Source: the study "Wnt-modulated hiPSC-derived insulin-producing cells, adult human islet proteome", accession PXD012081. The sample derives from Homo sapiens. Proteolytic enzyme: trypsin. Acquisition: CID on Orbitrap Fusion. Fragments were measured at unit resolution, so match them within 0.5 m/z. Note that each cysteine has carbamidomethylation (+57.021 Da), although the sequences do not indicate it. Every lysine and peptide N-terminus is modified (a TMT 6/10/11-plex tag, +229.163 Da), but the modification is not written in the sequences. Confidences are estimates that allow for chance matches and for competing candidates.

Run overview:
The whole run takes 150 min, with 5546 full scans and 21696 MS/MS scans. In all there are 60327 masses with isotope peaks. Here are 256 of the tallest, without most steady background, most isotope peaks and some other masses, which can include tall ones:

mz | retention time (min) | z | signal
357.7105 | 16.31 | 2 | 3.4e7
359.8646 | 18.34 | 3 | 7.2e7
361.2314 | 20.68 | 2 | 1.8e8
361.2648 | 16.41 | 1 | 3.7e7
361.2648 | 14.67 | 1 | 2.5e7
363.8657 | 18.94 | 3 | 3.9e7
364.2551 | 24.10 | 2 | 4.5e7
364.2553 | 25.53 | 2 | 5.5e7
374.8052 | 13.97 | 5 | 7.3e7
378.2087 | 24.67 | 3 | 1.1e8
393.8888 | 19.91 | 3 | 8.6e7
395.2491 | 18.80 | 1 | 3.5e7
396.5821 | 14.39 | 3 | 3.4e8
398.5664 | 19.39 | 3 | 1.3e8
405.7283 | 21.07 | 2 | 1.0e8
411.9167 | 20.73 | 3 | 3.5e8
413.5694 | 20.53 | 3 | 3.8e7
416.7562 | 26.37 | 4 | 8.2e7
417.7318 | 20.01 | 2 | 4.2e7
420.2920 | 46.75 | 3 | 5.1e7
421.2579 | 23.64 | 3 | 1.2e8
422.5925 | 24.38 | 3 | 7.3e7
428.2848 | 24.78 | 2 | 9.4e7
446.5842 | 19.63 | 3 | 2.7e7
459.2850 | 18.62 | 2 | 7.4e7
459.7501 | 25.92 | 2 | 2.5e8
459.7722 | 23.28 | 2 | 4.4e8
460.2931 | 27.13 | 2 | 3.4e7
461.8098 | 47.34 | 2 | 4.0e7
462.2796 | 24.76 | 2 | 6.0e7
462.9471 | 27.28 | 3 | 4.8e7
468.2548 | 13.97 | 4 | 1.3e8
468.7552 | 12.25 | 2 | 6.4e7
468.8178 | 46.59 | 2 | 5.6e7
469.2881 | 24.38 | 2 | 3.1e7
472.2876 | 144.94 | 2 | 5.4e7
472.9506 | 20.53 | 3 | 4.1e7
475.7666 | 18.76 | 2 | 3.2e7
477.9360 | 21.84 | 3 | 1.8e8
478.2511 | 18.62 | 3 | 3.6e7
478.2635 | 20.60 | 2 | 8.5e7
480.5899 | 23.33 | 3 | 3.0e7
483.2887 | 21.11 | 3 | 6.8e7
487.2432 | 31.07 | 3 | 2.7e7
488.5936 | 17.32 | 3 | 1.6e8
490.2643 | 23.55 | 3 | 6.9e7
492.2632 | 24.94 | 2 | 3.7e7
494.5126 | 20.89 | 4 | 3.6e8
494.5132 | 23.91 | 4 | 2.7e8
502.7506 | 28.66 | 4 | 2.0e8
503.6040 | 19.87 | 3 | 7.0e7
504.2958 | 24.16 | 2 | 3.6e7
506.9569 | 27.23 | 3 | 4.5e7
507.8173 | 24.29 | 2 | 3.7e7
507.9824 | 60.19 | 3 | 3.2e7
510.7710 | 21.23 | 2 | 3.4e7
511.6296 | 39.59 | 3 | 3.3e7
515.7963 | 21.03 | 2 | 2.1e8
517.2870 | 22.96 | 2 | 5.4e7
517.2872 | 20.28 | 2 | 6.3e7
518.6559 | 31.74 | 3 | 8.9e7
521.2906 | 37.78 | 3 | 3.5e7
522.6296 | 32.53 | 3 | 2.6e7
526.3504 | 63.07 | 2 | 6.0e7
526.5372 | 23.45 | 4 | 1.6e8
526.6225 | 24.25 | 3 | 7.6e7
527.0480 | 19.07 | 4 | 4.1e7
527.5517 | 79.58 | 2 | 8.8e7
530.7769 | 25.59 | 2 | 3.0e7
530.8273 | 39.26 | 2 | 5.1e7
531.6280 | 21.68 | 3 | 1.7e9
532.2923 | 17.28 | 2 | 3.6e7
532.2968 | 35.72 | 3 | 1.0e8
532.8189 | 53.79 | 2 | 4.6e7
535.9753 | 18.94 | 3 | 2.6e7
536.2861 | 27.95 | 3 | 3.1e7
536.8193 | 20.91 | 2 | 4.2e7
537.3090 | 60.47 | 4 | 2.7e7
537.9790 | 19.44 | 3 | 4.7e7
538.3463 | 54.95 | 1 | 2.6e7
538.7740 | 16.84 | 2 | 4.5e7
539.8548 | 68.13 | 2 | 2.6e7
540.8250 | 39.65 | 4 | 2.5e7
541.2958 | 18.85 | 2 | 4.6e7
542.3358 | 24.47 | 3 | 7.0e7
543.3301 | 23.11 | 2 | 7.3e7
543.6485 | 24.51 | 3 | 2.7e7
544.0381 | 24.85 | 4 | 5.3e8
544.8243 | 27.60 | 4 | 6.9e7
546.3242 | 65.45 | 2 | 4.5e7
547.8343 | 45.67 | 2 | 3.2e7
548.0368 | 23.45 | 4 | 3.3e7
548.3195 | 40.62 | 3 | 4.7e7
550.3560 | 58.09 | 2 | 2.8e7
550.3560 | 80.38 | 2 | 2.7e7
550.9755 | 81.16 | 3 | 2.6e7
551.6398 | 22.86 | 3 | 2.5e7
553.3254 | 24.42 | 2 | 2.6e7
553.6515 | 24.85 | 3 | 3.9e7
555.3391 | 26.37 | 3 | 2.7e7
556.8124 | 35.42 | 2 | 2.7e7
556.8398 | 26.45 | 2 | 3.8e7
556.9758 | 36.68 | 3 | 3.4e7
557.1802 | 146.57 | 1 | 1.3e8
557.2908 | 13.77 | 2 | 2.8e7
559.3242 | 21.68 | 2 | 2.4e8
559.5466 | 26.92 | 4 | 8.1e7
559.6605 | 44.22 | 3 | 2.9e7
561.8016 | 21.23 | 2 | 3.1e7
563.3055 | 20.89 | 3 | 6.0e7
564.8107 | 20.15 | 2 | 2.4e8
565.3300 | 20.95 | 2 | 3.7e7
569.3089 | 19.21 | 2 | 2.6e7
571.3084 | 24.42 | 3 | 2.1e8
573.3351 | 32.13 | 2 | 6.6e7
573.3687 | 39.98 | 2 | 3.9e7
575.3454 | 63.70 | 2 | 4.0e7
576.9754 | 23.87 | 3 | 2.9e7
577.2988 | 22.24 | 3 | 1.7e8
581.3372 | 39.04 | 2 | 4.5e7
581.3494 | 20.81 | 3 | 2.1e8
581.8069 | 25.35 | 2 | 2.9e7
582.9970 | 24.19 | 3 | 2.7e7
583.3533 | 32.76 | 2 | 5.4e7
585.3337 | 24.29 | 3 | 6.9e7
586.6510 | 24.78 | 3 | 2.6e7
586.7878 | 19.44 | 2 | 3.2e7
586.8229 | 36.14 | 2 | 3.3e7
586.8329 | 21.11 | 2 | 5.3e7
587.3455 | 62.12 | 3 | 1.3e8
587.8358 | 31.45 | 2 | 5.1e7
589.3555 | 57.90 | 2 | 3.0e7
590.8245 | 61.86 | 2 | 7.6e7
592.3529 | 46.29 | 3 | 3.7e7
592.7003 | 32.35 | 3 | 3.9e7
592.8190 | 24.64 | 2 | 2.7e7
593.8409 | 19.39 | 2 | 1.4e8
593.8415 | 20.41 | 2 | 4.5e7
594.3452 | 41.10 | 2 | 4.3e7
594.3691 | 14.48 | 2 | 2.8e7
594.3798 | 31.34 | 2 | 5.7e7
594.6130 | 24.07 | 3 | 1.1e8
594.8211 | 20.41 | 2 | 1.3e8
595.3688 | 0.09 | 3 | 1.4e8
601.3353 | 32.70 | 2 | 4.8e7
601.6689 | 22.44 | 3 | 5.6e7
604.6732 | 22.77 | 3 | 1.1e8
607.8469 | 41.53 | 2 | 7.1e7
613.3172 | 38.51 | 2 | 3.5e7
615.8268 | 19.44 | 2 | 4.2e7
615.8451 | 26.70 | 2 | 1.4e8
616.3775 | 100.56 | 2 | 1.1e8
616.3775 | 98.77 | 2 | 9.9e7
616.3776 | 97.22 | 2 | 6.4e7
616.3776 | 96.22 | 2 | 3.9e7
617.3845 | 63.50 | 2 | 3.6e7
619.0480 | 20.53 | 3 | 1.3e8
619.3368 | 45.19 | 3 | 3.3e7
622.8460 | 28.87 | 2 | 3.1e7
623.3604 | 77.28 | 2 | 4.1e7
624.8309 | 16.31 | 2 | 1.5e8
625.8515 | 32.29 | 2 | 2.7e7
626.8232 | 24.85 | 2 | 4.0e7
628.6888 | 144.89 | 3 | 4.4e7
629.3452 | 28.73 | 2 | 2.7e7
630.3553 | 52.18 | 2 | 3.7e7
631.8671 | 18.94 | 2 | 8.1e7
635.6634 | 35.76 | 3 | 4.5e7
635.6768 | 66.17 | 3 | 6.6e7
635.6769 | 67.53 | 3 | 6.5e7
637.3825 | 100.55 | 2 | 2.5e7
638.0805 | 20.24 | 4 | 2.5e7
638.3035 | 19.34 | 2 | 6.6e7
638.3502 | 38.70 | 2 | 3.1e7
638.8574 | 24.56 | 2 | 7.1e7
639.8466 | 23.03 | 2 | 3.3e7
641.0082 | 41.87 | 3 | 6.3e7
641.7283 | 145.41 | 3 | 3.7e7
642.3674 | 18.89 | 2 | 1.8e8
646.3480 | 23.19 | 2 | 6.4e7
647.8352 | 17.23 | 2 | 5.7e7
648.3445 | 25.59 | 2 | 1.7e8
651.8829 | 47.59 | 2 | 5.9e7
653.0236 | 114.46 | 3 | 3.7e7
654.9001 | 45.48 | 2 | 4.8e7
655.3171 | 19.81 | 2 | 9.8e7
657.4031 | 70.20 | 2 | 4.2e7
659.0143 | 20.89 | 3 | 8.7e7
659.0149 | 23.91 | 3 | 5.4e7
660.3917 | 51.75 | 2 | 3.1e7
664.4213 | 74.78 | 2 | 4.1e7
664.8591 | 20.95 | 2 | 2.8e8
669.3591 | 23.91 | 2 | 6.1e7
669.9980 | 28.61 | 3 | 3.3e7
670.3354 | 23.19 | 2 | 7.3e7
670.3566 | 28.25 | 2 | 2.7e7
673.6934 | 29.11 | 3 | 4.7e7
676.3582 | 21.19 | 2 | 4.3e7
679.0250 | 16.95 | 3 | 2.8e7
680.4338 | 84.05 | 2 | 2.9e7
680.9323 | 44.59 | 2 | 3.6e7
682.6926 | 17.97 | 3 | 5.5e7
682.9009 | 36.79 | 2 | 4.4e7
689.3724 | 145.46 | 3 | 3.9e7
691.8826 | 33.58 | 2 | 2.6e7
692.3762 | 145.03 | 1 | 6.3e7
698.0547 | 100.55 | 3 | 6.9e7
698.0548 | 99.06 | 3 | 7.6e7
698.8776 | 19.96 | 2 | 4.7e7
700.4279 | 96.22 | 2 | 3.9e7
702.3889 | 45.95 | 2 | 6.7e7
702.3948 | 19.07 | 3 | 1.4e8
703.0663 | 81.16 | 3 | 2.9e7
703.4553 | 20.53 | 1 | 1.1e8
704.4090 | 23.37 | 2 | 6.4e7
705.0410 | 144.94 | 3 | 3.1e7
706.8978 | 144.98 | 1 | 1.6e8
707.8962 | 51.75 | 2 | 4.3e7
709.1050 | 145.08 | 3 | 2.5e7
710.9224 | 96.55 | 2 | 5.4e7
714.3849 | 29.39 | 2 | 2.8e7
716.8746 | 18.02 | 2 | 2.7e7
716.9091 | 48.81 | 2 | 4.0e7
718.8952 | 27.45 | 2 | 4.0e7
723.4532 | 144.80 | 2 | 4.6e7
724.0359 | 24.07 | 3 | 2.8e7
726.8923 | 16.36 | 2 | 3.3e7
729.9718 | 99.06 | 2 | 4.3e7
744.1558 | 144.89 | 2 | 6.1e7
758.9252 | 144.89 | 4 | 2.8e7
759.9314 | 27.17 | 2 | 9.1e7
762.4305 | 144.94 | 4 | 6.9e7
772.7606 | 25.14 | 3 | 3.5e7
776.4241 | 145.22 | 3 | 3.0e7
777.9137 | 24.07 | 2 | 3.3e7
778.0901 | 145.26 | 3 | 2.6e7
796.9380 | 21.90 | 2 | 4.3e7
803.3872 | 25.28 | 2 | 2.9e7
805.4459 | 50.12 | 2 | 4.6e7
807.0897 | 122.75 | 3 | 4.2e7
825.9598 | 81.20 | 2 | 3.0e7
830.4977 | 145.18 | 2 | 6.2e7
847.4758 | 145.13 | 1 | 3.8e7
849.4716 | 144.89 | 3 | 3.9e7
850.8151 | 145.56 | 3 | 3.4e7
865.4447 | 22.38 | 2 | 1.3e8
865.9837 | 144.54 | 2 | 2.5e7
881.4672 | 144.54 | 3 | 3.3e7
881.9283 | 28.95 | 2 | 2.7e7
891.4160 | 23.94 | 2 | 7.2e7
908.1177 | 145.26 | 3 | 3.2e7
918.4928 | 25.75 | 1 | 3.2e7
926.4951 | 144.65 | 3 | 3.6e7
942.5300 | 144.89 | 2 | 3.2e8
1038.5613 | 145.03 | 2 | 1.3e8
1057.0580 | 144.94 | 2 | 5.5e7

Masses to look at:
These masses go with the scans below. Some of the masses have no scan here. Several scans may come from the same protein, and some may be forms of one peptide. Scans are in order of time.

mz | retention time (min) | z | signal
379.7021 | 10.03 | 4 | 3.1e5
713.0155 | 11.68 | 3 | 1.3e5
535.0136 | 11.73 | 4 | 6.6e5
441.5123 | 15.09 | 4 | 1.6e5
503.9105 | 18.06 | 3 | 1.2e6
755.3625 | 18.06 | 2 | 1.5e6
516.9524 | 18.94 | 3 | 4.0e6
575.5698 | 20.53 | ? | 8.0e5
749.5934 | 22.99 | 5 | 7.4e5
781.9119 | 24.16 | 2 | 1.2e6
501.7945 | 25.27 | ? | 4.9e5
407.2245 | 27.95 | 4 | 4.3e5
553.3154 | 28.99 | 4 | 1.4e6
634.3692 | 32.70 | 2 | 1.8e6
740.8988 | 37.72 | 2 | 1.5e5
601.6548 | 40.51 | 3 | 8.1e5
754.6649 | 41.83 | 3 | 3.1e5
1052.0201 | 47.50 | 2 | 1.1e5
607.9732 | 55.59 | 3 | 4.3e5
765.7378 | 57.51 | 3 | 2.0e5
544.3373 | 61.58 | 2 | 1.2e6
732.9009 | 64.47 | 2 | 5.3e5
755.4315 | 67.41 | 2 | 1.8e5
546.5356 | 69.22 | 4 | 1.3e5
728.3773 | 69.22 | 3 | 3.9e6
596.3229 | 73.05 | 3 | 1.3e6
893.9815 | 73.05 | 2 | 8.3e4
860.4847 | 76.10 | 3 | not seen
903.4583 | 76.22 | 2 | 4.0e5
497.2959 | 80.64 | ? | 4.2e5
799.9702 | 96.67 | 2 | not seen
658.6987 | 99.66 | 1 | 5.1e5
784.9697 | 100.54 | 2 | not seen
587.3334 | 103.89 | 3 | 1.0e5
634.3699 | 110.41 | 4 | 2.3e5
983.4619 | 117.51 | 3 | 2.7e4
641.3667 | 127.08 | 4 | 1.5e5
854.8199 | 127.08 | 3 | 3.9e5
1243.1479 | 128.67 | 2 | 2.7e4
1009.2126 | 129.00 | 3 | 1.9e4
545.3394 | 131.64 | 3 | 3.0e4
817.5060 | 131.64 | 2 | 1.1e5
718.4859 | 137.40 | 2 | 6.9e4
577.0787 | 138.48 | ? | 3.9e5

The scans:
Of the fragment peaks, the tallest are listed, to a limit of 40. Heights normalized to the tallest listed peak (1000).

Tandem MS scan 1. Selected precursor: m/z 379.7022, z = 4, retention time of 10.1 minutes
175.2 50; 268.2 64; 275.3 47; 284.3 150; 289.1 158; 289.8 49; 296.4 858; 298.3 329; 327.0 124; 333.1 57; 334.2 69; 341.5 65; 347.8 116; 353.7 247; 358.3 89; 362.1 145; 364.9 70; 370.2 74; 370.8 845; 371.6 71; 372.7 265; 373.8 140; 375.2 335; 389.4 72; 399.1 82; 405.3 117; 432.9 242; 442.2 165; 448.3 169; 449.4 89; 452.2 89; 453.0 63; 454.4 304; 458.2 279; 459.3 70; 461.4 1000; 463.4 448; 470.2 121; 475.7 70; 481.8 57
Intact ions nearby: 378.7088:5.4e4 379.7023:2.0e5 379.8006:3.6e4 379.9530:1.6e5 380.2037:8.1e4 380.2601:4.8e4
Best candidate: LDHGSGEPYRR - very high
Protein: TSC22 domain family protein 2 (TSC22D2, O75157)
Fragment ions: y1+ +R 175.2; y4++ +PYR 296.4; y6++ +GE 389.4; y7++ +S 432.9; y8++ +G 461.4; y9+++ +H 353.7; b2+ +LD 458.2; b3++ +H 298.3; b4++ +G 327.0; b5++ +S 370.2; b7++ +GE 463.4; b7-H2O++ 454.4; precursor-H2O++++ 375.2; b2+ iso1 459.3

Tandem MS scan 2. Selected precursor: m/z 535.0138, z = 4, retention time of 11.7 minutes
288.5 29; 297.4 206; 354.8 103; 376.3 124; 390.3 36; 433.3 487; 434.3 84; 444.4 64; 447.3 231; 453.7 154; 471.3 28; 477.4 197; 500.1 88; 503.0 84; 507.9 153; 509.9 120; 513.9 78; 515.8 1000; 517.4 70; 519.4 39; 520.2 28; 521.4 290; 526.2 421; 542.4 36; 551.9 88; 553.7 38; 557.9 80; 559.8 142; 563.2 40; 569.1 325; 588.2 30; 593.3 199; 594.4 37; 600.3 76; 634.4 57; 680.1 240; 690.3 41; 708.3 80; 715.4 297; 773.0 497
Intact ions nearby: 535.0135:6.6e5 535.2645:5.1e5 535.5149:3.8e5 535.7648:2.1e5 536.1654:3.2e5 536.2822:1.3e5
Best candidate: GHTGERPYACADCGK - very high
Protein: Zinc finger protein 668 (ZNF668, Q96K58)
Fragment ions: y1+ +K 376.3; y2+ +G 433.3; y3+ +C 593.3; y3++ 297.4; y4+ +D 708.3; y4++ 354.8; y5++ +A 390.3; b10++ 680.1; b10+++ 453.7; b11++ +A 715.4; b11+++ 477.4; b12++ +D 773.0; b12+++ 515.8; b13+++ +C 569.1; y4-H2O+ 690.3; y3+ iso1 594.4

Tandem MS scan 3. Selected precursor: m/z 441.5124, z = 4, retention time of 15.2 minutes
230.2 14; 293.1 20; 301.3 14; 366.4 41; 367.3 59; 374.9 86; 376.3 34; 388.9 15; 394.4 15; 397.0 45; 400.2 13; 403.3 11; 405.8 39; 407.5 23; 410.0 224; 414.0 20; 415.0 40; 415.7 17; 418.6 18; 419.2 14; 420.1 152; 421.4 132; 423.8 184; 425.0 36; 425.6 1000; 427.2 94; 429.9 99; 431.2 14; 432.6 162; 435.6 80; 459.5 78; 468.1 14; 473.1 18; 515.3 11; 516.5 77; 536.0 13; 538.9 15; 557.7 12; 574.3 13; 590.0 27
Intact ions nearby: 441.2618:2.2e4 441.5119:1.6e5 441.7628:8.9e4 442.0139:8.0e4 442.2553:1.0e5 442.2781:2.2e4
Best candidate: AHM[Oxidation]M[Oxidation]NAIKK - very high
Protein: Probable rRNA-processing protein EBP2 (EBNA1BP2, Q99848)
Fragment ions: y1+ +K 376.3; y6++ 590.0; b3++ +AHM[Oxidation] 293.1; b5++ or y3++ 423.8

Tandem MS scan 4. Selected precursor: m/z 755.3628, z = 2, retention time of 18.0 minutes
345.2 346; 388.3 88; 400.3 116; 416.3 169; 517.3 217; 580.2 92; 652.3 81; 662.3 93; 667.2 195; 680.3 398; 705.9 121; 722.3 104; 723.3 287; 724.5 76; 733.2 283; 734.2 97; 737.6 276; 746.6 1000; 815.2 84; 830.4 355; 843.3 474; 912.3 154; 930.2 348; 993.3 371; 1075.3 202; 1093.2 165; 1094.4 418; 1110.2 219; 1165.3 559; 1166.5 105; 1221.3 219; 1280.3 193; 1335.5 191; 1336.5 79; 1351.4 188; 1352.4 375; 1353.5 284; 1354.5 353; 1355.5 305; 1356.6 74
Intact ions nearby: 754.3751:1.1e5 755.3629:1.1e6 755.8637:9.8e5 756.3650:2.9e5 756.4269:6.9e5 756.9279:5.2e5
Best candidate: DATYYSYQNR - very high
Protein: Histone acetyltransferase p300 (EP300, Q09472)
Fragment ions: y4+ 580.2; y5+ +S 667.2; y6+ +Y 830.4; y7+ +Y 993.3; y8+ +T 1094.4; y9+ +A 1165.3; b1+ +D 345.2; b2+ +A 416.3; b3+ +T 517.3; b4+ +Y 680.3; b5+ +Y 843.3; b6+ +S 930.2; b7+ +Y 1093.2; b8+ +Q 1221.3; b9+ +N 1335.5; b4-H2O+ 662.3; b6-H2O+ 912.3; b7-H2O+ 1075.3; a2+ 388.3; a4+ 652.3; a5+ 815.2; precursor-H2O++ 746.6; y9+ iso1 1166.5; b9+ iso1 1336.5

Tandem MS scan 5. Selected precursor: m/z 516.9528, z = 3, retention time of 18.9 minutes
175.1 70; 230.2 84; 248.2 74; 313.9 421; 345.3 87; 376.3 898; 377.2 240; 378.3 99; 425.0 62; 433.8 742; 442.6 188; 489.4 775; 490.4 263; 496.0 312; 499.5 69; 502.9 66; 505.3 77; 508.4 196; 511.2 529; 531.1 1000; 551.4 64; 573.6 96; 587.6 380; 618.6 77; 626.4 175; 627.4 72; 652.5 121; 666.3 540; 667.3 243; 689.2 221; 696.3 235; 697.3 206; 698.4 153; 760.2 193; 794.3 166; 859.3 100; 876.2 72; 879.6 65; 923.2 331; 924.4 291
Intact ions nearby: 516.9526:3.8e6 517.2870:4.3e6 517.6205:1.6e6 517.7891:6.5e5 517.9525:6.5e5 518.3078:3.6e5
Best candidate: AYSDQEHIK - very high
Protein: Chromodomain-helicase-DNA-binding protein 2 (CHD2, O14647)
Fragment ions: y1+ +K 376.3; y2+ +I 489.4; y3+ +H 626.4; y3++ 313.9; y5++ +QE 442.6; b3+ +AYS 551.4; b4+ +D 666.3; b5+ +Q 794.3; b6+ +E 923.2; b7++ +H 531.1; b8++ +I 587.6; precursor-H2O+++ 511.2; y1+ iso1 377.2; y2+ iso1 490.4; y3+ iso1 627.4; b4+ iso1 667.3

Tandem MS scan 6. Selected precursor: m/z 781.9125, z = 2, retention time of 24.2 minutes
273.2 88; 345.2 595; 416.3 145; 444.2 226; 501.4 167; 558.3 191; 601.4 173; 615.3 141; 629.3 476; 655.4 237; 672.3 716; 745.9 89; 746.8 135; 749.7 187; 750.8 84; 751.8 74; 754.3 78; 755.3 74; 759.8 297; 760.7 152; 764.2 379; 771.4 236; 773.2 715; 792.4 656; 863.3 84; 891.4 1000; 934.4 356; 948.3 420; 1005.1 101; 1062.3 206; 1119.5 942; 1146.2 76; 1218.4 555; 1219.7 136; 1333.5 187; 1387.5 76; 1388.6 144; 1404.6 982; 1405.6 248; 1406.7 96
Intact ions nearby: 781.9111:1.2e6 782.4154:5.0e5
Best candidate: DVGGAYVGPTQNR - very high
Protein: Amine oxidase [flavin-containing] A (MAOA, P21397)
Fragment ions: y5+ 615.3; y6+ +G 672.3; y7+ +V 771.4; y8+ +Y 934.4; y11+ +GGA 1119.5; y12+ +V 1218.4; b1+ +D 345.2; b2+ +V 444.2; b3+ +G 501.4; b4+ +G 558.3; b5+ +A 629.3; b6+ +Y 792.4; b7+ +V 891.4; b12+ 1388.6; y7-NH3+ 754.3; a2+ 416.3; precursor-H2O++ 773.2

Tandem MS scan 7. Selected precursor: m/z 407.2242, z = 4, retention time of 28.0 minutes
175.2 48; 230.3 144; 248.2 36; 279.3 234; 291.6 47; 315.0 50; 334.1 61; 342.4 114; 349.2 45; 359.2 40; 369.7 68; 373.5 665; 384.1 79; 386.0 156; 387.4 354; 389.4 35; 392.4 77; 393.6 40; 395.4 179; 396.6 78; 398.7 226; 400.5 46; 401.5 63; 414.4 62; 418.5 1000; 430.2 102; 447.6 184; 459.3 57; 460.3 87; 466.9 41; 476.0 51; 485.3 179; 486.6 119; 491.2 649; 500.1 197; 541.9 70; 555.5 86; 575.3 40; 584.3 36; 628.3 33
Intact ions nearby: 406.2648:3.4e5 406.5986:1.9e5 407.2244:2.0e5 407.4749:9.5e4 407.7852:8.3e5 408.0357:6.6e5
Best candidate: LSPTYPAAHHFR - very high
Protein: Sphingomyelin phosphodiesterase 2 (SMPD2, O60906)
Fragment ions: y1+ +R 175.2; y3+ +HF 459.3; y3++ 230.3; y6++ +AAH 369.7; y7++ +P 418.5; y7+++ 279.3; y8++ +Y 500.1; b2+ +LS 430.2; b4+ +PT 628.3

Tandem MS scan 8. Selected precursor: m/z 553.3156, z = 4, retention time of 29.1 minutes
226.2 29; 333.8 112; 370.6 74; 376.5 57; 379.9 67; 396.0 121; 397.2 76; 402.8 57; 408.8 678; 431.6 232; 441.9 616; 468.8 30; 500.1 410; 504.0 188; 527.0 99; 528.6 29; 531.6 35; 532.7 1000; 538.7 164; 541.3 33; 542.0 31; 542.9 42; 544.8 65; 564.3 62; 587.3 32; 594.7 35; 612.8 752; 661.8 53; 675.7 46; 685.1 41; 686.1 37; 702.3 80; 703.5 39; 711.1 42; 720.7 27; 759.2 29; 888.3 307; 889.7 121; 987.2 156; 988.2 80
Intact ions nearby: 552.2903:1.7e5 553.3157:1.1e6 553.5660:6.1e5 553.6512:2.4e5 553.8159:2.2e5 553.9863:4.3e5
Best candidate: DLEDGEVPQHAGKK - very high
Protein: Bromodomain-containing protein 3 (BRD3, Q15059)
Fragment ions: y3++ +GKK 396.0; y4++ +A 431.6; y5++ +H 500.1; y7++ +PQ 612.8; y7+++ 408.8; y8++ +V 661.8; y8+++ 441.9; y10+++ +GE 504.0; b3+ +DLE 587.3; b4+ +D 702.3; b5+ +G 759.2; b6+ +E 888.3; b7+ +V 987.2; b8++ +P 542.9; b4+ iso1 703.5; b7+ iso1 988.2

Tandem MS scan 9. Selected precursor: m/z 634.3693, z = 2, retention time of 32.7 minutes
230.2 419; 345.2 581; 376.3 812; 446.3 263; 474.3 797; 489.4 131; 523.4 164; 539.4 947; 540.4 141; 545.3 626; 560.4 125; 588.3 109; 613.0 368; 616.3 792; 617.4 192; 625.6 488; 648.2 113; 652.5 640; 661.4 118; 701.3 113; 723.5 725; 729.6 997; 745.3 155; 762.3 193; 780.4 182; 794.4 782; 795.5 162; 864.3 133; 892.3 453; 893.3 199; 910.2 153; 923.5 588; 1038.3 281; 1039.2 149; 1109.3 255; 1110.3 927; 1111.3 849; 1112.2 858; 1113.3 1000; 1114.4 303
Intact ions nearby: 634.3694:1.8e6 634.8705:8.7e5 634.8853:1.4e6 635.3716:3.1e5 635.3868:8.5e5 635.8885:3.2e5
Best candidate: DEAALYK - very high
Protein: Sal-like protein 4 (SALL4, Q9UJQ4)
Fragment ions: y1+ +K 376.3; y2+ +Y 539.4; y3+ +L 652.5; y4+ +A 723.5; y5+ +A 794.4; y6+ +E 923.5; b1+ +D 345.2; b2+ +E 474.3; b3+ +A 545.3; b4+ +A 616.3; a2+ 446.3; a4+ 588.3; precursor-H2O++ 625.6; y2+ iso1 540.4; b4+ iso1 617.4; y5+ iso1 795.5

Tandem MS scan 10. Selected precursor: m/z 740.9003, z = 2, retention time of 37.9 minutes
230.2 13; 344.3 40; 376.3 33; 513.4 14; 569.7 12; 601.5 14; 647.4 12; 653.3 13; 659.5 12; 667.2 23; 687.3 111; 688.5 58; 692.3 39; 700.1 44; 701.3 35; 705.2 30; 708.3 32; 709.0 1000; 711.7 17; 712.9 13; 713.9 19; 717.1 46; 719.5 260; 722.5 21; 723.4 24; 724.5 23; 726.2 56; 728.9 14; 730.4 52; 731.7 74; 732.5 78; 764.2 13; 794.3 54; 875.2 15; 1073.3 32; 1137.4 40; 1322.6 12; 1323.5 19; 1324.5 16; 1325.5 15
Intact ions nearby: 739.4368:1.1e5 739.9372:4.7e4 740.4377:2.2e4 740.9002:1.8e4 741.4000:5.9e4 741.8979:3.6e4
Best candidate: NPMDM[Oxidation]GTIK - high
Protein: Bromodomain-containing protein 3 (BRD3, Q15059)
Fragment ions: y1+ +K 376.3; y5+ 794.3; y8+ +PMD 1137.4; b1+ +N 344.3; b4+ +PMD 687.3; precursor-H2O++ 731.7; b4+ iso1 688.5

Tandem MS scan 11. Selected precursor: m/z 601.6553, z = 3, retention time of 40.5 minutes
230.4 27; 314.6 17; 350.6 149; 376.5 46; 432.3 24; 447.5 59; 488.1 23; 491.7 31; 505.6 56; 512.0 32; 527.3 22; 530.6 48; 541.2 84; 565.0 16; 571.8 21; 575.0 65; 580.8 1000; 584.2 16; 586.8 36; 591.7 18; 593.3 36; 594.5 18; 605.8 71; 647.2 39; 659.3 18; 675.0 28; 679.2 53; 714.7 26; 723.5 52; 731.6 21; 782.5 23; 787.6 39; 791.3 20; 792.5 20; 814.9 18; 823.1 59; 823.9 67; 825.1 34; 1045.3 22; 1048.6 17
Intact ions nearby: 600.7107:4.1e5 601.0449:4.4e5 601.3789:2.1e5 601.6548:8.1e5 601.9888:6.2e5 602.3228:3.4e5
Best candidate: RPTDYFAEM[Oxidation]AK - very high
Protein: Probable rRNA-processing protein EBP2 (EBNA1BP2, Q99848)
Fragment ions: y1+ +K 376.5; y2+ +A 447.5; y4+ +EM[Oxidation] 723.5; b4++ 350.6; b6++ +YF 505.6; b7++ +A 541.2; b9++ +EM[Oxidation] 679.2; b10++ +A 714.7

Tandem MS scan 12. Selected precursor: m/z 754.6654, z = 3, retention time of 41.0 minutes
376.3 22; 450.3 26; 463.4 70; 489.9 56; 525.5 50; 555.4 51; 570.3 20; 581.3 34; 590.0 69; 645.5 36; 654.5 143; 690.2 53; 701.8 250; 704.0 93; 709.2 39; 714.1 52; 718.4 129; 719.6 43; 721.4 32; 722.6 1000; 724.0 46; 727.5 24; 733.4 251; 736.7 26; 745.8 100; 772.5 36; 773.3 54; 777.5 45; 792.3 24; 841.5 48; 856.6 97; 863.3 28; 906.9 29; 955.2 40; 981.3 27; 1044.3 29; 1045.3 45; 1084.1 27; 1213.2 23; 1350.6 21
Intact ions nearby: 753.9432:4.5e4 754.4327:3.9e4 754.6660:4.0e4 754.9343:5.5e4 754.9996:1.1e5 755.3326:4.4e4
Best candidate: TSHYPYAEEVM[Oxidation]QMCDR - very high
Protein: Beta-glucuronidase (GUSB, P08236)
Fragment ions: y3+ +CDR 450.3; y4+ +M 581.3; y5+ +Q 709.2; y6+ +M[Oxidation] 856.6; b3+ +TSH 555.4; b4+ +Y 718.4; b6++ +PY 489.9; b7++ +A 525.5; b8++ +E 590.0; b9++ +E 654.5; b10++ +V 704.0; b11++ +M[Oxidation] 777.5; b12++ +Q 841.5; b13++ +M 906.9; b9-H2O++ 645.5

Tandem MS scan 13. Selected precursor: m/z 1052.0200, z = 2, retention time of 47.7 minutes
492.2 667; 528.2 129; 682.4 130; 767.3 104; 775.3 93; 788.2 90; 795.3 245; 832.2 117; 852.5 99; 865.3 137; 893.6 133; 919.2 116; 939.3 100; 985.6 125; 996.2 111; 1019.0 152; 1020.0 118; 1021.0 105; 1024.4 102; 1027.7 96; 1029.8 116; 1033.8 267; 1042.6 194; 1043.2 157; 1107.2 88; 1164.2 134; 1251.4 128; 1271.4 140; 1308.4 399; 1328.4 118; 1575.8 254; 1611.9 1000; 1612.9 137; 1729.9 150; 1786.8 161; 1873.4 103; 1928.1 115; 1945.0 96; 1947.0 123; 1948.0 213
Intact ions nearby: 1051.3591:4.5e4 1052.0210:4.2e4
Best candidate: SGPGPGLGSGSTSGPADSVMR - very high
Protein: Microtubule-associated protein 6 (MAP6, Q96JE9)
Fragment ions: y4+ 492.2; y7+ +PAD 775.3; y8+ +G 832.2; y9+ +S 919.2; y11+ +ST 1107.2; y12+ +G 1164.2; y13+ +S 1251.4; y14+ +G 1308.4; y17+ +PGL 1575.8; y17++ 788.2; y19+ +PG 1729.9; y19++ 865.3; y20+ +G 1786.8; y20++ 893.6; b4+ 528.2; b6+ +PG 682.4; b7+ +L 795.3; b8+ +G 852.5; b9+ +S 939.3; b10+ +G 996.2; b13+ +STS 1271.4; b14+ +G 1328.4; b17+ +PAD 1611.9; a7+ 767.3; precursor-H2O++ 1043.2; b17+ iso1 1612.9

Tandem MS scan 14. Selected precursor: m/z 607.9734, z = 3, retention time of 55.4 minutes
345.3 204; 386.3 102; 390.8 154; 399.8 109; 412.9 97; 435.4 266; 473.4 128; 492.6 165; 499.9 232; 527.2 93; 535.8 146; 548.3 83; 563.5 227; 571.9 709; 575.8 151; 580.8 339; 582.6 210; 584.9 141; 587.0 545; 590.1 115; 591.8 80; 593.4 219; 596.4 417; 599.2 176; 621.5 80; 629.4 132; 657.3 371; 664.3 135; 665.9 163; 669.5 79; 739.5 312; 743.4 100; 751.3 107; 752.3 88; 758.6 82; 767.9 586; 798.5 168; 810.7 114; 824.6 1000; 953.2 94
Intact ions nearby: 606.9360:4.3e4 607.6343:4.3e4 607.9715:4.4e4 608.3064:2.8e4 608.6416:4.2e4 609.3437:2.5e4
Best candidate: GVPVSEAECTAM[Oxidation]GLR - very high
Protein: Mitochondrial amidoxime reducing component 2 (MTARC2, Q969Z3) (or a close relative)
Fragment ions: y3+ +GLR 345.3; y4+ +M[Oxidation] 492.6; y5+ +A 563.5; y7++ +CT 412.9; b2+ +GV 386.3; b4+ +PV 582.6; b5+ +S 669.5; b6+ +E 798.5; b7++ +A 435.4; b8++ +E 499.9; b11++ +CTA 665.9; b12++ +M[Oxidation] 739.5; b13++ +G 767.9; y7+ or b14++ 824.6

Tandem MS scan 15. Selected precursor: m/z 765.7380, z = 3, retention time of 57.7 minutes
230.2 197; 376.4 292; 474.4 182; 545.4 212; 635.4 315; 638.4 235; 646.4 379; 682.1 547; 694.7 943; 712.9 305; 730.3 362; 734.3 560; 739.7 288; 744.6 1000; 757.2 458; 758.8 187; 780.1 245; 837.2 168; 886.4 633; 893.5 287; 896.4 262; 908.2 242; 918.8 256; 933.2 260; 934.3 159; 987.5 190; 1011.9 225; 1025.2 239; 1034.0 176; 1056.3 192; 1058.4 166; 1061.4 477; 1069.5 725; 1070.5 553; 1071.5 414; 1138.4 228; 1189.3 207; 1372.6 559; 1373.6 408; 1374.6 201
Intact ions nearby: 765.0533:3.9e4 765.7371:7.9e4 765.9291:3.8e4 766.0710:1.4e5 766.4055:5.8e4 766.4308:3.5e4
Best candidate: CSSSEGAPKPVYNWVR - very high
Protein: V-set and immunoglobulin domain-containing protein 2 (VSIG2, Q96IQ7)
Fragment ions: y7+ 933.2; y9++ +PK 694.7; y11++ +GA 758.8; b5+ 780.1; b6+ +G 837.2; b7+ +A 908.2; b9++ +PK 682.1; b13++ 918.8; b14++ +W 1011.9; b15++ +V 1061.4; b10++ or y10++ 730.3; y7+ iso1 934.3

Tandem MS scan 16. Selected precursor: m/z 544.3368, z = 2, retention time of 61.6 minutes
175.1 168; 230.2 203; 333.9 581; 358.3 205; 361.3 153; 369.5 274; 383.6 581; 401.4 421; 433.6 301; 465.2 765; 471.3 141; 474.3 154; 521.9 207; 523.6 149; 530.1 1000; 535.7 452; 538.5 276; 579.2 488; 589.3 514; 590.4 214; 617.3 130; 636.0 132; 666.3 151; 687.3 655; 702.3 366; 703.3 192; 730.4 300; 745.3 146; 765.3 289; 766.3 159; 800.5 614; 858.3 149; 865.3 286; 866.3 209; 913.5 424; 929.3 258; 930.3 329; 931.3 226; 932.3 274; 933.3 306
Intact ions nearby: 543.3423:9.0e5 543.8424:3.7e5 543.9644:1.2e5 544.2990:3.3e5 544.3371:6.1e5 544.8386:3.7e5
Best candidate: QLSELLR - high; or QLSEILR - very low
The sequence fits with Ile and with Leu.
Protein: Histone acetyltransferase p300 (EP300, Q09472) (or a close relative)
Fragment ions (top candidate): y1+ +R 175.1; y3+ +LL 401.4; y4+ +E 530.1; y5+ +S 617.3; y6+ +L 730.4; b1+ +Q 358.3; b2+ +L 471.3; b4+ +SE 687.3; b5+ +L 800.5; b6+ +L 913.5

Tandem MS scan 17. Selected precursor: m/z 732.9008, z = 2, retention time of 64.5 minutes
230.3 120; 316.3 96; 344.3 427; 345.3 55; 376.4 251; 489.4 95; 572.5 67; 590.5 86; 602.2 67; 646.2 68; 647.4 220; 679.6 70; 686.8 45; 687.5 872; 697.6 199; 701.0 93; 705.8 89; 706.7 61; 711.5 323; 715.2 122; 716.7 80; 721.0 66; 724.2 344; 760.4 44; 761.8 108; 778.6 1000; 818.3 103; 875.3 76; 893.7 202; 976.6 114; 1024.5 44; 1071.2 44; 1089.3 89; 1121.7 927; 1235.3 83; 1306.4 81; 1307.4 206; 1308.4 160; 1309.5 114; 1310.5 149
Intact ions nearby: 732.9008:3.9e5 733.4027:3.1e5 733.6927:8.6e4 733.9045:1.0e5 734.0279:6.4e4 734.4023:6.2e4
Against scan 10, this peptide measures about 16.00 Da lighter. Shared peaks include scan 10's b1+, b4+ and y1+. Moved by the same mass: scan 10's y5+ to 778.6, y8+ to 1121.7.
Best candidate: NPMDMGTIK - very high
Protein: Bromodomain-containing protein 3 (BRD3, Q15059)
Fragment ions: y1+ +K 376.4; y2+ +I 489.4; y3+ +T 590.5; y4+ +G 647.4; y5+ +M 778.6; y6+ +D 893.7; y8+ +PM 1121.7; b1+ +N 344.3; b4+ +PMD 687.5; b6+ +MG 875.3; b7+ +T 976.6; y5-H2O+ 760.4; a1+ 316.3; precursor-H2O++ 724.2

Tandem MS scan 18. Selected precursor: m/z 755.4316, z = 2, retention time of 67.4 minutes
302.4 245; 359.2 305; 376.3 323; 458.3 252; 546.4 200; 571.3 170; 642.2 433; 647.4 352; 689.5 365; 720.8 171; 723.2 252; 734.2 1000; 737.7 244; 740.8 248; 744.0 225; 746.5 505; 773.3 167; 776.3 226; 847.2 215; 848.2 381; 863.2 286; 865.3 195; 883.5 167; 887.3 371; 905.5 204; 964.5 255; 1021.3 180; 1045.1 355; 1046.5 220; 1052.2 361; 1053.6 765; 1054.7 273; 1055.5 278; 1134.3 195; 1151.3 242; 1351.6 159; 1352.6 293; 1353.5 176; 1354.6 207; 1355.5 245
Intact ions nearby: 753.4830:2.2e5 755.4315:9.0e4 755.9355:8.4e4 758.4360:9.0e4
Best candidate: EVFEETGIK - very high
Protein: Nucleoside diphosphate-linked moiety X motif 6 (NUDT6, P53370)
Fragment ions: y1+ +K 376.3; y3+ +GI 546.4; y4+ +T 647.4; y5+ +E 776.3; y6+ +E 905.5; y7+ +F 1052.2; b1+ +E 359.2; b2+ +V 458.3; b4+ +FE 734.2; b5+ +E 863.2; b6+ +T 964.5; b7+ +G 1021.3; b8+ +I 1134.3; precursor-H2O++ 746.5

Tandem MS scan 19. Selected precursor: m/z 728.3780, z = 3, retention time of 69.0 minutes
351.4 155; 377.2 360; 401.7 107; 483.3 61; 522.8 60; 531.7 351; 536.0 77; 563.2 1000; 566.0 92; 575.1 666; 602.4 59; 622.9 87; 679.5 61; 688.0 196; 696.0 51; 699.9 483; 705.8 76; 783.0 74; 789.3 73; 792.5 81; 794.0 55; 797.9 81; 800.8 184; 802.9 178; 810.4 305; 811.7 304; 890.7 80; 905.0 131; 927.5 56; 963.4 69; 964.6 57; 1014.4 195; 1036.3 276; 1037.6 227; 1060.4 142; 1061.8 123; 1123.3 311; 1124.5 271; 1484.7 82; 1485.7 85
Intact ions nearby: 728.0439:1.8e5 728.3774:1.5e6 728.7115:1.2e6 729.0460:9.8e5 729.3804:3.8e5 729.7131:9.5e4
Best candidate: TGFSTSPESPYTHWK - very high
Protein: Protein arginine N-methyltransferase 1 (PRMT1, Q99873)
Fragment ions: y5+ 963.4; y6+ +P 1060.4; b6+ 810.4; b8+ +PE 1036.3; b9+ +S 1123.3; b12+ +PYT 1484.7; b13++ +H 811.7; b6-H2O+ 792.5; b12+ iso1 1485.7

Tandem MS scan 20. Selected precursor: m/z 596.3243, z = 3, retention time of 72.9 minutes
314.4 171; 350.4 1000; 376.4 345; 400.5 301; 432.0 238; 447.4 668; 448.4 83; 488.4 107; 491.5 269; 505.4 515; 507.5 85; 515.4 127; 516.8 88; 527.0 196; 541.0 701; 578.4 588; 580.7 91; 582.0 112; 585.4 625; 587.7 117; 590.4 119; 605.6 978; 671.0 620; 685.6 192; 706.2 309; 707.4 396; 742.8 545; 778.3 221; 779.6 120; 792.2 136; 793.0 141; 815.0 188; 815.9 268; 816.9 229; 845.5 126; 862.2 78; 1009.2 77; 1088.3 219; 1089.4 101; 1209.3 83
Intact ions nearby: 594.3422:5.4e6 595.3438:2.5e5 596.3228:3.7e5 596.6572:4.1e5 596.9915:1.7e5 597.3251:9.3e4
Compared with scan 11, this peptide measures about 15.99 Da lighter. Shared peaks include scan 11's b4++, b6++, b7++, y1+ and y2+. Moved by the same mass, divided by the ion's charge: scan 11's b9++ to 671.0, y4+ to 707.4.
Best candidate: RPTDYFAEMAK - very high
Protein: Probable rRNA-processing protein EBP2 (EBNA1BP2, Q99848)
Fragment ions: y1+ +K 376.4; y2+ +A 447.4; y3+ +M 578.4; y4+ +E 707.4; b4++ 350.4; b5++ +Y 432.0; b6++ +F 505.4; b7++ +A 541.0; b8++ +E 605.6; b9++ +M 671.0; b10++ +A 706.2; precursor-H2O+++ 590.4; y2+ iso1 448.4

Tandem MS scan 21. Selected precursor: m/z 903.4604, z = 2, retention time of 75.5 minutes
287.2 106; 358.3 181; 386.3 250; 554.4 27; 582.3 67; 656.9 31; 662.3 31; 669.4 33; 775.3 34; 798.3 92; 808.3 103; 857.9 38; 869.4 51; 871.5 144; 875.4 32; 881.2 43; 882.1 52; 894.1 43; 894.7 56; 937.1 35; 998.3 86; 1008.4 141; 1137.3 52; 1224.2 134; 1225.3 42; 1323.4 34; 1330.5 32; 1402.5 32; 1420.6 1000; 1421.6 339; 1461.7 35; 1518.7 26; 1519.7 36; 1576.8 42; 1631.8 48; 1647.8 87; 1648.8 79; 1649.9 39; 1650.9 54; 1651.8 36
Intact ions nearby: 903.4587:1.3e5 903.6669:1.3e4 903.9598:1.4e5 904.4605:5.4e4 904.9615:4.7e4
Compared with scan 14, the neutral mass is about 15.99 Da lighter. Shared peaks include scan 14's b2+, b4+, b5+ and b6+.
Best candidate: GVPVSEAECTAMGLR - very high
Protein: Mitochondrial amidoxime reducing component 2 (MTARC2, Q969Z3) (or a close relative)
Fragment ions: y7+ 808.3; y8+ +E 937.1; y9+ +A 1008.4; y10+ +E 1137.3; y11+ +S 1224.2; y12+ +V 1323.4; y12++ 662.3; y13+ +P 1420.6; y14+ +V 1519.7; b1+ +G 287.2; b2+ +V 386.3; b4+ +PV 582.3; b5+ +S 669.4; b6+ +E 798.3; b7+ +A 869.4; b8+ +E 998.3; b11+ +CTA 1330.5; b12+ +M 1461.7; b13+ +G 1518.7; b14+ +L 1631.8; y13-H2O+ 1402.5; a2+ 358.3; a4+ 554.4; y11+ iso1 1225.3; y13+ iso1 1421.6

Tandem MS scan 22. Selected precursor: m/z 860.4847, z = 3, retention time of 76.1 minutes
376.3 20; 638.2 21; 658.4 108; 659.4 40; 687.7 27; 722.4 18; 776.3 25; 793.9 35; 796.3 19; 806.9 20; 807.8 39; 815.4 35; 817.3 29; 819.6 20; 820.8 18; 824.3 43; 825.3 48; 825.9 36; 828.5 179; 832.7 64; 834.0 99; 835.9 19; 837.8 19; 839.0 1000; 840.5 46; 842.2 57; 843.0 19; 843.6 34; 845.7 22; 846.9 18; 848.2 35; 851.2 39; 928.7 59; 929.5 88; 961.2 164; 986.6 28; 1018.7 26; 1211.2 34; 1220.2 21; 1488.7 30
Best candidate: TLVDPENM[Oxidation]LATANKTEK via the M+1 peak - low
Protein: Serine/threonine-protein phosphatase 4 regulatory subunit 3A (PPP4R3A, Q6IN85), if the peptide is right
Fragment ions: y1+ +K 376.3; y11++ 848.2; y13++ +PE 961.2; y14++ +D 1018.7; b4+ 658.4; y11-H2O++ 839.0; b4+ iso1 659.4

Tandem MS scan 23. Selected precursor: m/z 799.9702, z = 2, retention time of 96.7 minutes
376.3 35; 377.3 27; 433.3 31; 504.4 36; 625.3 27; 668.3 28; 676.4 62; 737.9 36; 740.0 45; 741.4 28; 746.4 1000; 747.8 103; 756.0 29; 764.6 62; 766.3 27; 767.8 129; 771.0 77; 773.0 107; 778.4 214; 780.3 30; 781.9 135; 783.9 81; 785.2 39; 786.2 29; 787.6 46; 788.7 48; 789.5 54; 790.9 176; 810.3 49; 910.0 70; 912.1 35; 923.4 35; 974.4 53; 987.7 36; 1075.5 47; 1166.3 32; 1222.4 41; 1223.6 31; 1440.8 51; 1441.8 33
Best candidate: FFTGQITAAGK - very high
Protein: NAD(P) transhydrogenase, mitochondrial (NNT, Q13423)
Fragment ions: y1+ +K 376.3; y2+ +G 433.3; y3+ +A 504.4; y5+ +TA 676.4; y6+ +I 789.5; y8+ +GQ 974.4; y9+ +T 1075.5; b3+ +FFT 625.3; b5+ +GQ 810.3; b6+ +I 923.4; precursor-H2O++ 790.9

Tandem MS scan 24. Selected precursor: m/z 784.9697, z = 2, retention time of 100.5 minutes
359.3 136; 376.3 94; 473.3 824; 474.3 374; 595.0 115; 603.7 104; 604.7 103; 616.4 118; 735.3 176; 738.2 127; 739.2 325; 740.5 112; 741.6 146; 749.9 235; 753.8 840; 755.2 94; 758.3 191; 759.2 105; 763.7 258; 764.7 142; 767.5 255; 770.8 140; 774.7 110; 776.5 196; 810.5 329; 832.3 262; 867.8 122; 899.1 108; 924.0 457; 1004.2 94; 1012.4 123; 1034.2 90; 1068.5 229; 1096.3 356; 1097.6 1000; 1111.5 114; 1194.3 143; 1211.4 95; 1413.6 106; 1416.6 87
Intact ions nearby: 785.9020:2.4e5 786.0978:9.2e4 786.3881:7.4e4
Best candidate: no reliable match

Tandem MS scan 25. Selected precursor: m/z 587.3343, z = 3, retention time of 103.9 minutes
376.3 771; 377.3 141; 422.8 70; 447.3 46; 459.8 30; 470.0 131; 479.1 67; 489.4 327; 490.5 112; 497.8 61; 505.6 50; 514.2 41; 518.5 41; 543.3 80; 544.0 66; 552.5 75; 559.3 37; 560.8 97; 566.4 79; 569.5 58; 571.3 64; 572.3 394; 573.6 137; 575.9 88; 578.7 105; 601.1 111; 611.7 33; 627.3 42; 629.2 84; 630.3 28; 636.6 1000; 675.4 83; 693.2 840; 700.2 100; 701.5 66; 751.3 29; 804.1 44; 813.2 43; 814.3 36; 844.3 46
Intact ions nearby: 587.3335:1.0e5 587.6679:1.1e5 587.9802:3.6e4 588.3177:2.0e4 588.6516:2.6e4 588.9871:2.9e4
Best candidate: QDVPSSLEDALK - very high
Protein: Kinetochore-associated protein 1 (KNTC1, P50748)
Fragment ions: y1+ +K 376.3; y2+ +L 489.4; y4+ +DA 675.4; b3+ +QDV 572.3; b8++ 543.3; b9++ +D 601.1; b10++ +A 636.6; b11++ +L 693.2; b7-H2O++ 470.0; y1+ iso1 377.3; y2+ iso1 490.5

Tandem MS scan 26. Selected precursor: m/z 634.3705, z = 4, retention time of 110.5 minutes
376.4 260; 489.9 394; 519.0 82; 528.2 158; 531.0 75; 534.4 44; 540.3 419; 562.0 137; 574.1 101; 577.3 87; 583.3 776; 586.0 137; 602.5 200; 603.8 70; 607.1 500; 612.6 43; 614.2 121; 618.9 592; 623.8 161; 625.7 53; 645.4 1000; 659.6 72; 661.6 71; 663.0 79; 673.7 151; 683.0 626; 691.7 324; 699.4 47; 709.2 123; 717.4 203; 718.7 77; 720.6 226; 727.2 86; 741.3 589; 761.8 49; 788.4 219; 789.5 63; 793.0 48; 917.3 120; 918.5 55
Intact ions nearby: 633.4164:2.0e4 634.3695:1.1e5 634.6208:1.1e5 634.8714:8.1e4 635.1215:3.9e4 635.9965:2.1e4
Best candidate: VRAPM[Oxidation]VNPTLGVHEADLLK - very high
Protein: NAD(P) transhydrogenase, mitochondrial (NNT, Q13423)
Fragment ions: y1+ +K 376.4; y3+ +LL 602.5; y4+ +D 717.4; y5+ +A 788.4; y12++ 761.8; b11++ 691.7; b12++ +V 741.3; b14+++ +HE 583.3; b16+++ +AD 645.4; b18+++ +LL 720.6; y4-H2O+ 699.4; y8++ or b14-H2O+++ 577.3; y5+ iso1 789.5

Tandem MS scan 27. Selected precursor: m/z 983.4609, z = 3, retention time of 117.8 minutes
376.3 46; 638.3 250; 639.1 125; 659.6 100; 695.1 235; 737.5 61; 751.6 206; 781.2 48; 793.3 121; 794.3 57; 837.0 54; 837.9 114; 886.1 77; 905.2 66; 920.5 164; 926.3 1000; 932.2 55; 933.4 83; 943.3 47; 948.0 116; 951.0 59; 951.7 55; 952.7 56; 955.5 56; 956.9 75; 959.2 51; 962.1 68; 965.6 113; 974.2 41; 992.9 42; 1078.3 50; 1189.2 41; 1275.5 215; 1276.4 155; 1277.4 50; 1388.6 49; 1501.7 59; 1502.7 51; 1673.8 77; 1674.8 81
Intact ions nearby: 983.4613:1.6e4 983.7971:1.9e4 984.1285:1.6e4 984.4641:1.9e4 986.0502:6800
Best candidate: GERGPQGPP[Oxidation]GPP[Oxidation]GDDGMRGEDGEIGPR - very low
Protein: Collagen alpha-1(XI) chain (COL11A1, P12107), if the peptide is right
Fragment ions: y16+ 1673.8; y17++ +P 886.1; y24++ 1189.2; y24+++ 793.3; b11+ 1275.5; b11++ 638.3; y19-H2O++ 962.1; y13++ or b12++ 695.1; b11+ iso1 1276.4; y16+ iso1 1674.8

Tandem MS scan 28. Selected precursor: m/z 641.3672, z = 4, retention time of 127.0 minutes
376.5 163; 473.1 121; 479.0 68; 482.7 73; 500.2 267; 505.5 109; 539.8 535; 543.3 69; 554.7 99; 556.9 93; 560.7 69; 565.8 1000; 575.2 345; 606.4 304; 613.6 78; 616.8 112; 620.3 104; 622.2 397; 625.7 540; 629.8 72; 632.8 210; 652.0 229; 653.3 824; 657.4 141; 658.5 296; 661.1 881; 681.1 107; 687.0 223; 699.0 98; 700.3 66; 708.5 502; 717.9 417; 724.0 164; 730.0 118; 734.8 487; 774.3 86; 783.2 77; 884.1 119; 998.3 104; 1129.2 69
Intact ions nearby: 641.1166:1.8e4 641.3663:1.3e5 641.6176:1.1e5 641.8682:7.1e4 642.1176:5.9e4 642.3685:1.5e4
Best candidate: TLVDPENMLATANKTEK - very high
Protein: Serine/threonine-protein phosphatase 4 regulatory subunit 3A (PPP4R3A, Q6IN85)
Fragment ions: y1+ +K 376.5; y2+ +E 505.5; y3+ +T 606.4; y4++ +K 482.7; y6++ +AN 575.2; y7++ +T 625.7; y8++ +A 661.1; y9++ +L 717.9; y9+++ 479.0; y10++ +M 783.2; y11+++ +N 560.7; b3+ +TLV 543.3; b4+ +D 658.5; b7++ +PEN 500.2; b9++ +ML 622.2; b10++ +A 657.4; y8-H2O++ 652.0; y10-H2O++ 774.3; b11-H2O++ 699.0

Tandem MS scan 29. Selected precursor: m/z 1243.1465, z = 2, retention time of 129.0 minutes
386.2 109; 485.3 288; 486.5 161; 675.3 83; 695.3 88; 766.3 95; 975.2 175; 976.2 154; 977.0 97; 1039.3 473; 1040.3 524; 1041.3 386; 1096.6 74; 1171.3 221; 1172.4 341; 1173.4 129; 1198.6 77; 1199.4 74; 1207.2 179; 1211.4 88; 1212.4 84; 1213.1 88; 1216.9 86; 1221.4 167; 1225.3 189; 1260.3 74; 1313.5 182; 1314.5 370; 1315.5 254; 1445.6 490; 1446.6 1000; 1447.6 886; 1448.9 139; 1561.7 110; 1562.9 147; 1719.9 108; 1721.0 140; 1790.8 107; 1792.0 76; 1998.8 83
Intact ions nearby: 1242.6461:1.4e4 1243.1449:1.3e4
Best candidate: MGGEAPELALDPVPQ[Deamidated]DASTK - very low
Protein: Apoptosis regulator BAX (BAX, Q07812), if the peptide is right
Fragment ions: y9+ 1172.4; b5+ 675.3; b10+ 1198.6; b11+ +D 1313.5; y9+ iso1 1173.4

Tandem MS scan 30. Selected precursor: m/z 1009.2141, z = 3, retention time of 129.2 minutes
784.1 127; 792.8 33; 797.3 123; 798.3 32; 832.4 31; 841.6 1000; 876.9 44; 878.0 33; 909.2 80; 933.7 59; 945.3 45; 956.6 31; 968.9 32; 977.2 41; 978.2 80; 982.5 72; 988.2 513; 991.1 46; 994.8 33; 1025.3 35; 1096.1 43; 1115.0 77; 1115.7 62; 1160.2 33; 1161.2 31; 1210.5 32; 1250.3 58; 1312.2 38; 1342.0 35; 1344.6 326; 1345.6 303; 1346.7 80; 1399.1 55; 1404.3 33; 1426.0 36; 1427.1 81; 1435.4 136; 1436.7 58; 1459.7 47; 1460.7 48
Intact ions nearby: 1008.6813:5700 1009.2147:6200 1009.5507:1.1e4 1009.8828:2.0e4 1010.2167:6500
Best candidate: GGPSPGDVEAIKN[Deamidated]AIANASTLAEVER - high
Protein: U2 small nuclear ribonucleoprotein A' (SNRPA1, P09661)
Fragment ions: y13+ 1344.6; y14+ +N[Deamidated] 1459.7; y15++ +K 909.2; y19++ 1115.0; b7+ 797.3; b9+ +VE 1025.3; b12++ +AIK 784.1; b13++ +N[Deamidated] 841.6; b14++ +A 876.9; b15++ +I 933.7; b16++ +A 968.9; b23++ 1312.2; b7+ iso1 798.3; y13+ iso1 1345.6; y14+ iso1 1460.7

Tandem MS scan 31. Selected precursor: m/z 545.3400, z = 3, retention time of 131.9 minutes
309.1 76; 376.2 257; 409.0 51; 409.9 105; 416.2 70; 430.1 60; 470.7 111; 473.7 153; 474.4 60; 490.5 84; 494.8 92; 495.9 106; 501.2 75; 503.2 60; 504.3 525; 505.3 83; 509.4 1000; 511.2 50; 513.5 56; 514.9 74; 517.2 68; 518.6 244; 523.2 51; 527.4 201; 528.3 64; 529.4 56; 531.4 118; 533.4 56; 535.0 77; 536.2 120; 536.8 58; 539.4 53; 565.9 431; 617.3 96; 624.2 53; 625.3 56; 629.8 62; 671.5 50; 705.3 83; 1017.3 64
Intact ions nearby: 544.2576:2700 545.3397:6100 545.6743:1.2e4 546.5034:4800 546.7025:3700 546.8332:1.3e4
Best candidate: FISQLQALQK - very high
Protein: S-adenosyl-L-methionine-dependent tRNA 4-demethylwyosine synthase TYW1B (TYW1B, Q6NUM6) (or a close relative)
Fragment ions: y1+ +K 376.2; y2+ +Q 504.3; y3+ +L 617.3; y3++ 309.1; y5++ +QA 409.0; b4+ 705.3; b5++ +L 409.9; b6++ +Q 473.7; b7+ +A 1017.3; b7++ 509.4; b8++ +L 565.9; precursor-H2O+++ 539.4; y2+ iso1 505.3

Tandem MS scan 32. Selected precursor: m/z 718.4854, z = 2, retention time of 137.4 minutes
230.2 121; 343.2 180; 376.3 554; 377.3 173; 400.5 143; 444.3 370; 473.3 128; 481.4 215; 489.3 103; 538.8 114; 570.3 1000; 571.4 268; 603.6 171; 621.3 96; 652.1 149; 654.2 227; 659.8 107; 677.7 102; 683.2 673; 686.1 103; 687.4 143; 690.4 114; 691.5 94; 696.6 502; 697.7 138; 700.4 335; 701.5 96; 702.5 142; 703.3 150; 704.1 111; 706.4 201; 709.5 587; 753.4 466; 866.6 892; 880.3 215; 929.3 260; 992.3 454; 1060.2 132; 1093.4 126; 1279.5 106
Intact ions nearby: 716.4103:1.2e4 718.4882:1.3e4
Best candidate: LTPLVLPPK - very high
Protein: Beta/gamma crystallin domain-containing protein 2 (CRYBG2, Q8N1P7)
Fragment ions: y1+ +K 376.3; y2+ +P 473.3; y3+ +P 570.3; y4+ +L 683.2; b1+ +L 343.2; b2+ +T 444.3; b4+ +PL 654.2; b5+ +V 753.4; b6+ +L 866.6; precursor-H2O++ 709.5; y1+ iso1 377.3; y3+ iso1 571.4

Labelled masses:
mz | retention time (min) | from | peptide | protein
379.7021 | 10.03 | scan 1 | LDHGSGEPYRR | TSC22D2
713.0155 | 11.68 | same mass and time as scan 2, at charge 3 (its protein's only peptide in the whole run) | GHTGERPYACADCGK | ZNF668 (rests on one peptide)
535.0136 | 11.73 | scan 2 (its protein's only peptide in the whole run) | GHTGERPYACADCGK | ZNF668 (rests on one peptide)
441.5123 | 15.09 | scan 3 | AHM[Oxidation]M[Oxidation]NAIKK | EBNA1BP2
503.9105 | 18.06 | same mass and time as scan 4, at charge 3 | DATYYSYQNR | EP300
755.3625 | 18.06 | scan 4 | DATYYSYQNR | EP300
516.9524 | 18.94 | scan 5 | AYSDQEHIK | CHD2
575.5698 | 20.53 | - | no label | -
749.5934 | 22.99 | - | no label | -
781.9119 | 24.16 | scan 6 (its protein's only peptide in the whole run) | DVGGAYVGPTQNR | MAOA (rests on one peptide)
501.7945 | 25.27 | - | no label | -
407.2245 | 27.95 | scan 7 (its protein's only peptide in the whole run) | LSPTYPAAHHFR | SMPD2 (rests on one peptide)
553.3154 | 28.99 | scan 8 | DLEDGEVPQHAGKK | BRD3
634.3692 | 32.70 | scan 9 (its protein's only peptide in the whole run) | DEAALYK | SALL4 (rests on one peptide)
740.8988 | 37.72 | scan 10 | NPMDM[Oxidation]GTIK | BRD3
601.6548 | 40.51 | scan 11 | RPTDYFAEM[Oxidation]AK | EBNA1BP2
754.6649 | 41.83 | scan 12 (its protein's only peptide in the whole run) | TSHYPYAEEVM[Oxidation]QMCDR | GUSB (rests on one peptide)
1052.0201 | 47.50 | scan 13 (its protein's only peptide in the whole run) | SGPGPGLGSGSTSGPADSVMR | MAP6 (rests on one peptide)
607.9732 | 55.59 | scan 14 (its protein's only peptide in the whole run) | GVPVSEAECTAM[Oxidation]GLR | MTARC2 (or a close relative) (rests on one peptide)
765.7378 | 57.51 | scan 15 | CSSSEGAPKPVYNWVR | VSIG2
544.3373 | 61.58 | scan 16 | QLSELLR | EP300 (or a close relative)
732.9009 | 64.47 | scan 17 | NPMDMGTIK | BRD3
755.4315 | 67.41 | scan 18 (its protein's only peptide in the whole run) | EVFEETGIK | NUDT6 (rests on one peptide)
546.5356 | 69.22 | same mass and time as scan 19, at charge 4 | TGFSTSPESPYTHWK | PRMT1
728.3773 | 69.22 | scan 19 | TGFSTSPESPYTHWK | PRMT1
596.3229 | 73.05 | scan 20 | RPTDYFAEMAK | EBNA1BP2
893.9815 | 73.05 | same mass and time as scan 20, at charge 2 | RPTDYFAEMAK | EBNA1BP2
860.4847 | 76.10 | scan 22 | TLVDPENM[Oxidation]LATANKTEK via the M+1 peak (uncertain) | PPP4R3A, if the peptide is right
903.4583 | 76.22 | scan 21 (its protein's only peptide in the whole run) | GVPVSEAECTAMGLR | MTARC2 (or a close relative) (rests on one peptide)
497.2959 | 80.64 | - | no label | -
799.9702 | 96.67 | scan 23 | FFTGQITAAGK | NNT
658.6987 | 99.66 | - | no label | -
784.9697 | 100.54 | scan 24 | no label | -
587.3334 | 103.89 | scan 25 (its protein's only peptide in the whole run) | QDVPSSLEDALK | KNTC1 (rests on one peptide)
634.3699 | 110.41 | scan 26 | VRAPM[Oxidation]VNPTLGVHEADLLK | NNT
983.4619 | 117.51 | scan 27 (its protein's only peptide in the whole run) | GERGPQGPP[Oxidation]GPP[Oxidation]GDDGMRGEDGEIGPR (only a guess) | COL11A1, if the peptide is right (rests on one peptide)
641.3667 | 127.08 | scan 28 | TLVDPENMLATANKTEK | PPP4R3A
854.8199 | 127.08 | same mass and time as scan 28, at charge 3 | TLVDPENMLATANKTEK | PPP4R3A
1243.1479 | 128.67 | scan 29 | MGGEAPELALDPVPQ[Deamidated]DASTK (only a guess) | BAX, if the peptide is right
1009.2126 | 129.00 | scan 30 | GGPSPGDVEAIKN[Deamidated]AIANASTLAEVER | SNRPA1
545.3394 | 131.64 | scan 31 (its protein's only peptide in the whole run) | FISQLQALQK | TYW1B (or a close relative) (rests on one peptide)
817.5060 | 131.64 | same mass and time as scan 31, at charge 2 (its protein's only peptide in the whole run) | FISQLQALQK | TYW1B (or a close relative) (rests on one peptide)
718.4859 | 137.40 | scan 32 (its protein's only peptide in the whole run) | LTPLVLPPK | CRYBG2 (rests on one peptide)
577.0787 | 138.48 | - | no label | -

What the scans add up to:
- Scans 3, 11 and 20: 2 peptides of Probable rRNA-processing protein EBP2 (EBNA1BP2, Q99848). These scans cover residues 132-142 and 193-201 of its 306 residues.
- Scans 4 and 16: 2 peptides of Histone acetyltransferase p300 (EP300, Q09472). These scans cover residues 80-86 and 1188-1197 of its 2414 residues. 1 of the peptides could also come from a close relative.
- Scans 8, 10 and 17: 2 peptides of Bromodomain-containing protein 3 (BRD3, Q15059). These scans cover residues 79-87 and 292-305 of its 726 residues.
- Scans 23 and 26: 2 peptides of NAD(P) transhydrogenase, mitochondrial (NNT, Q13423). These scans cover residues 128-146 and 214-224 of its 1086 residues.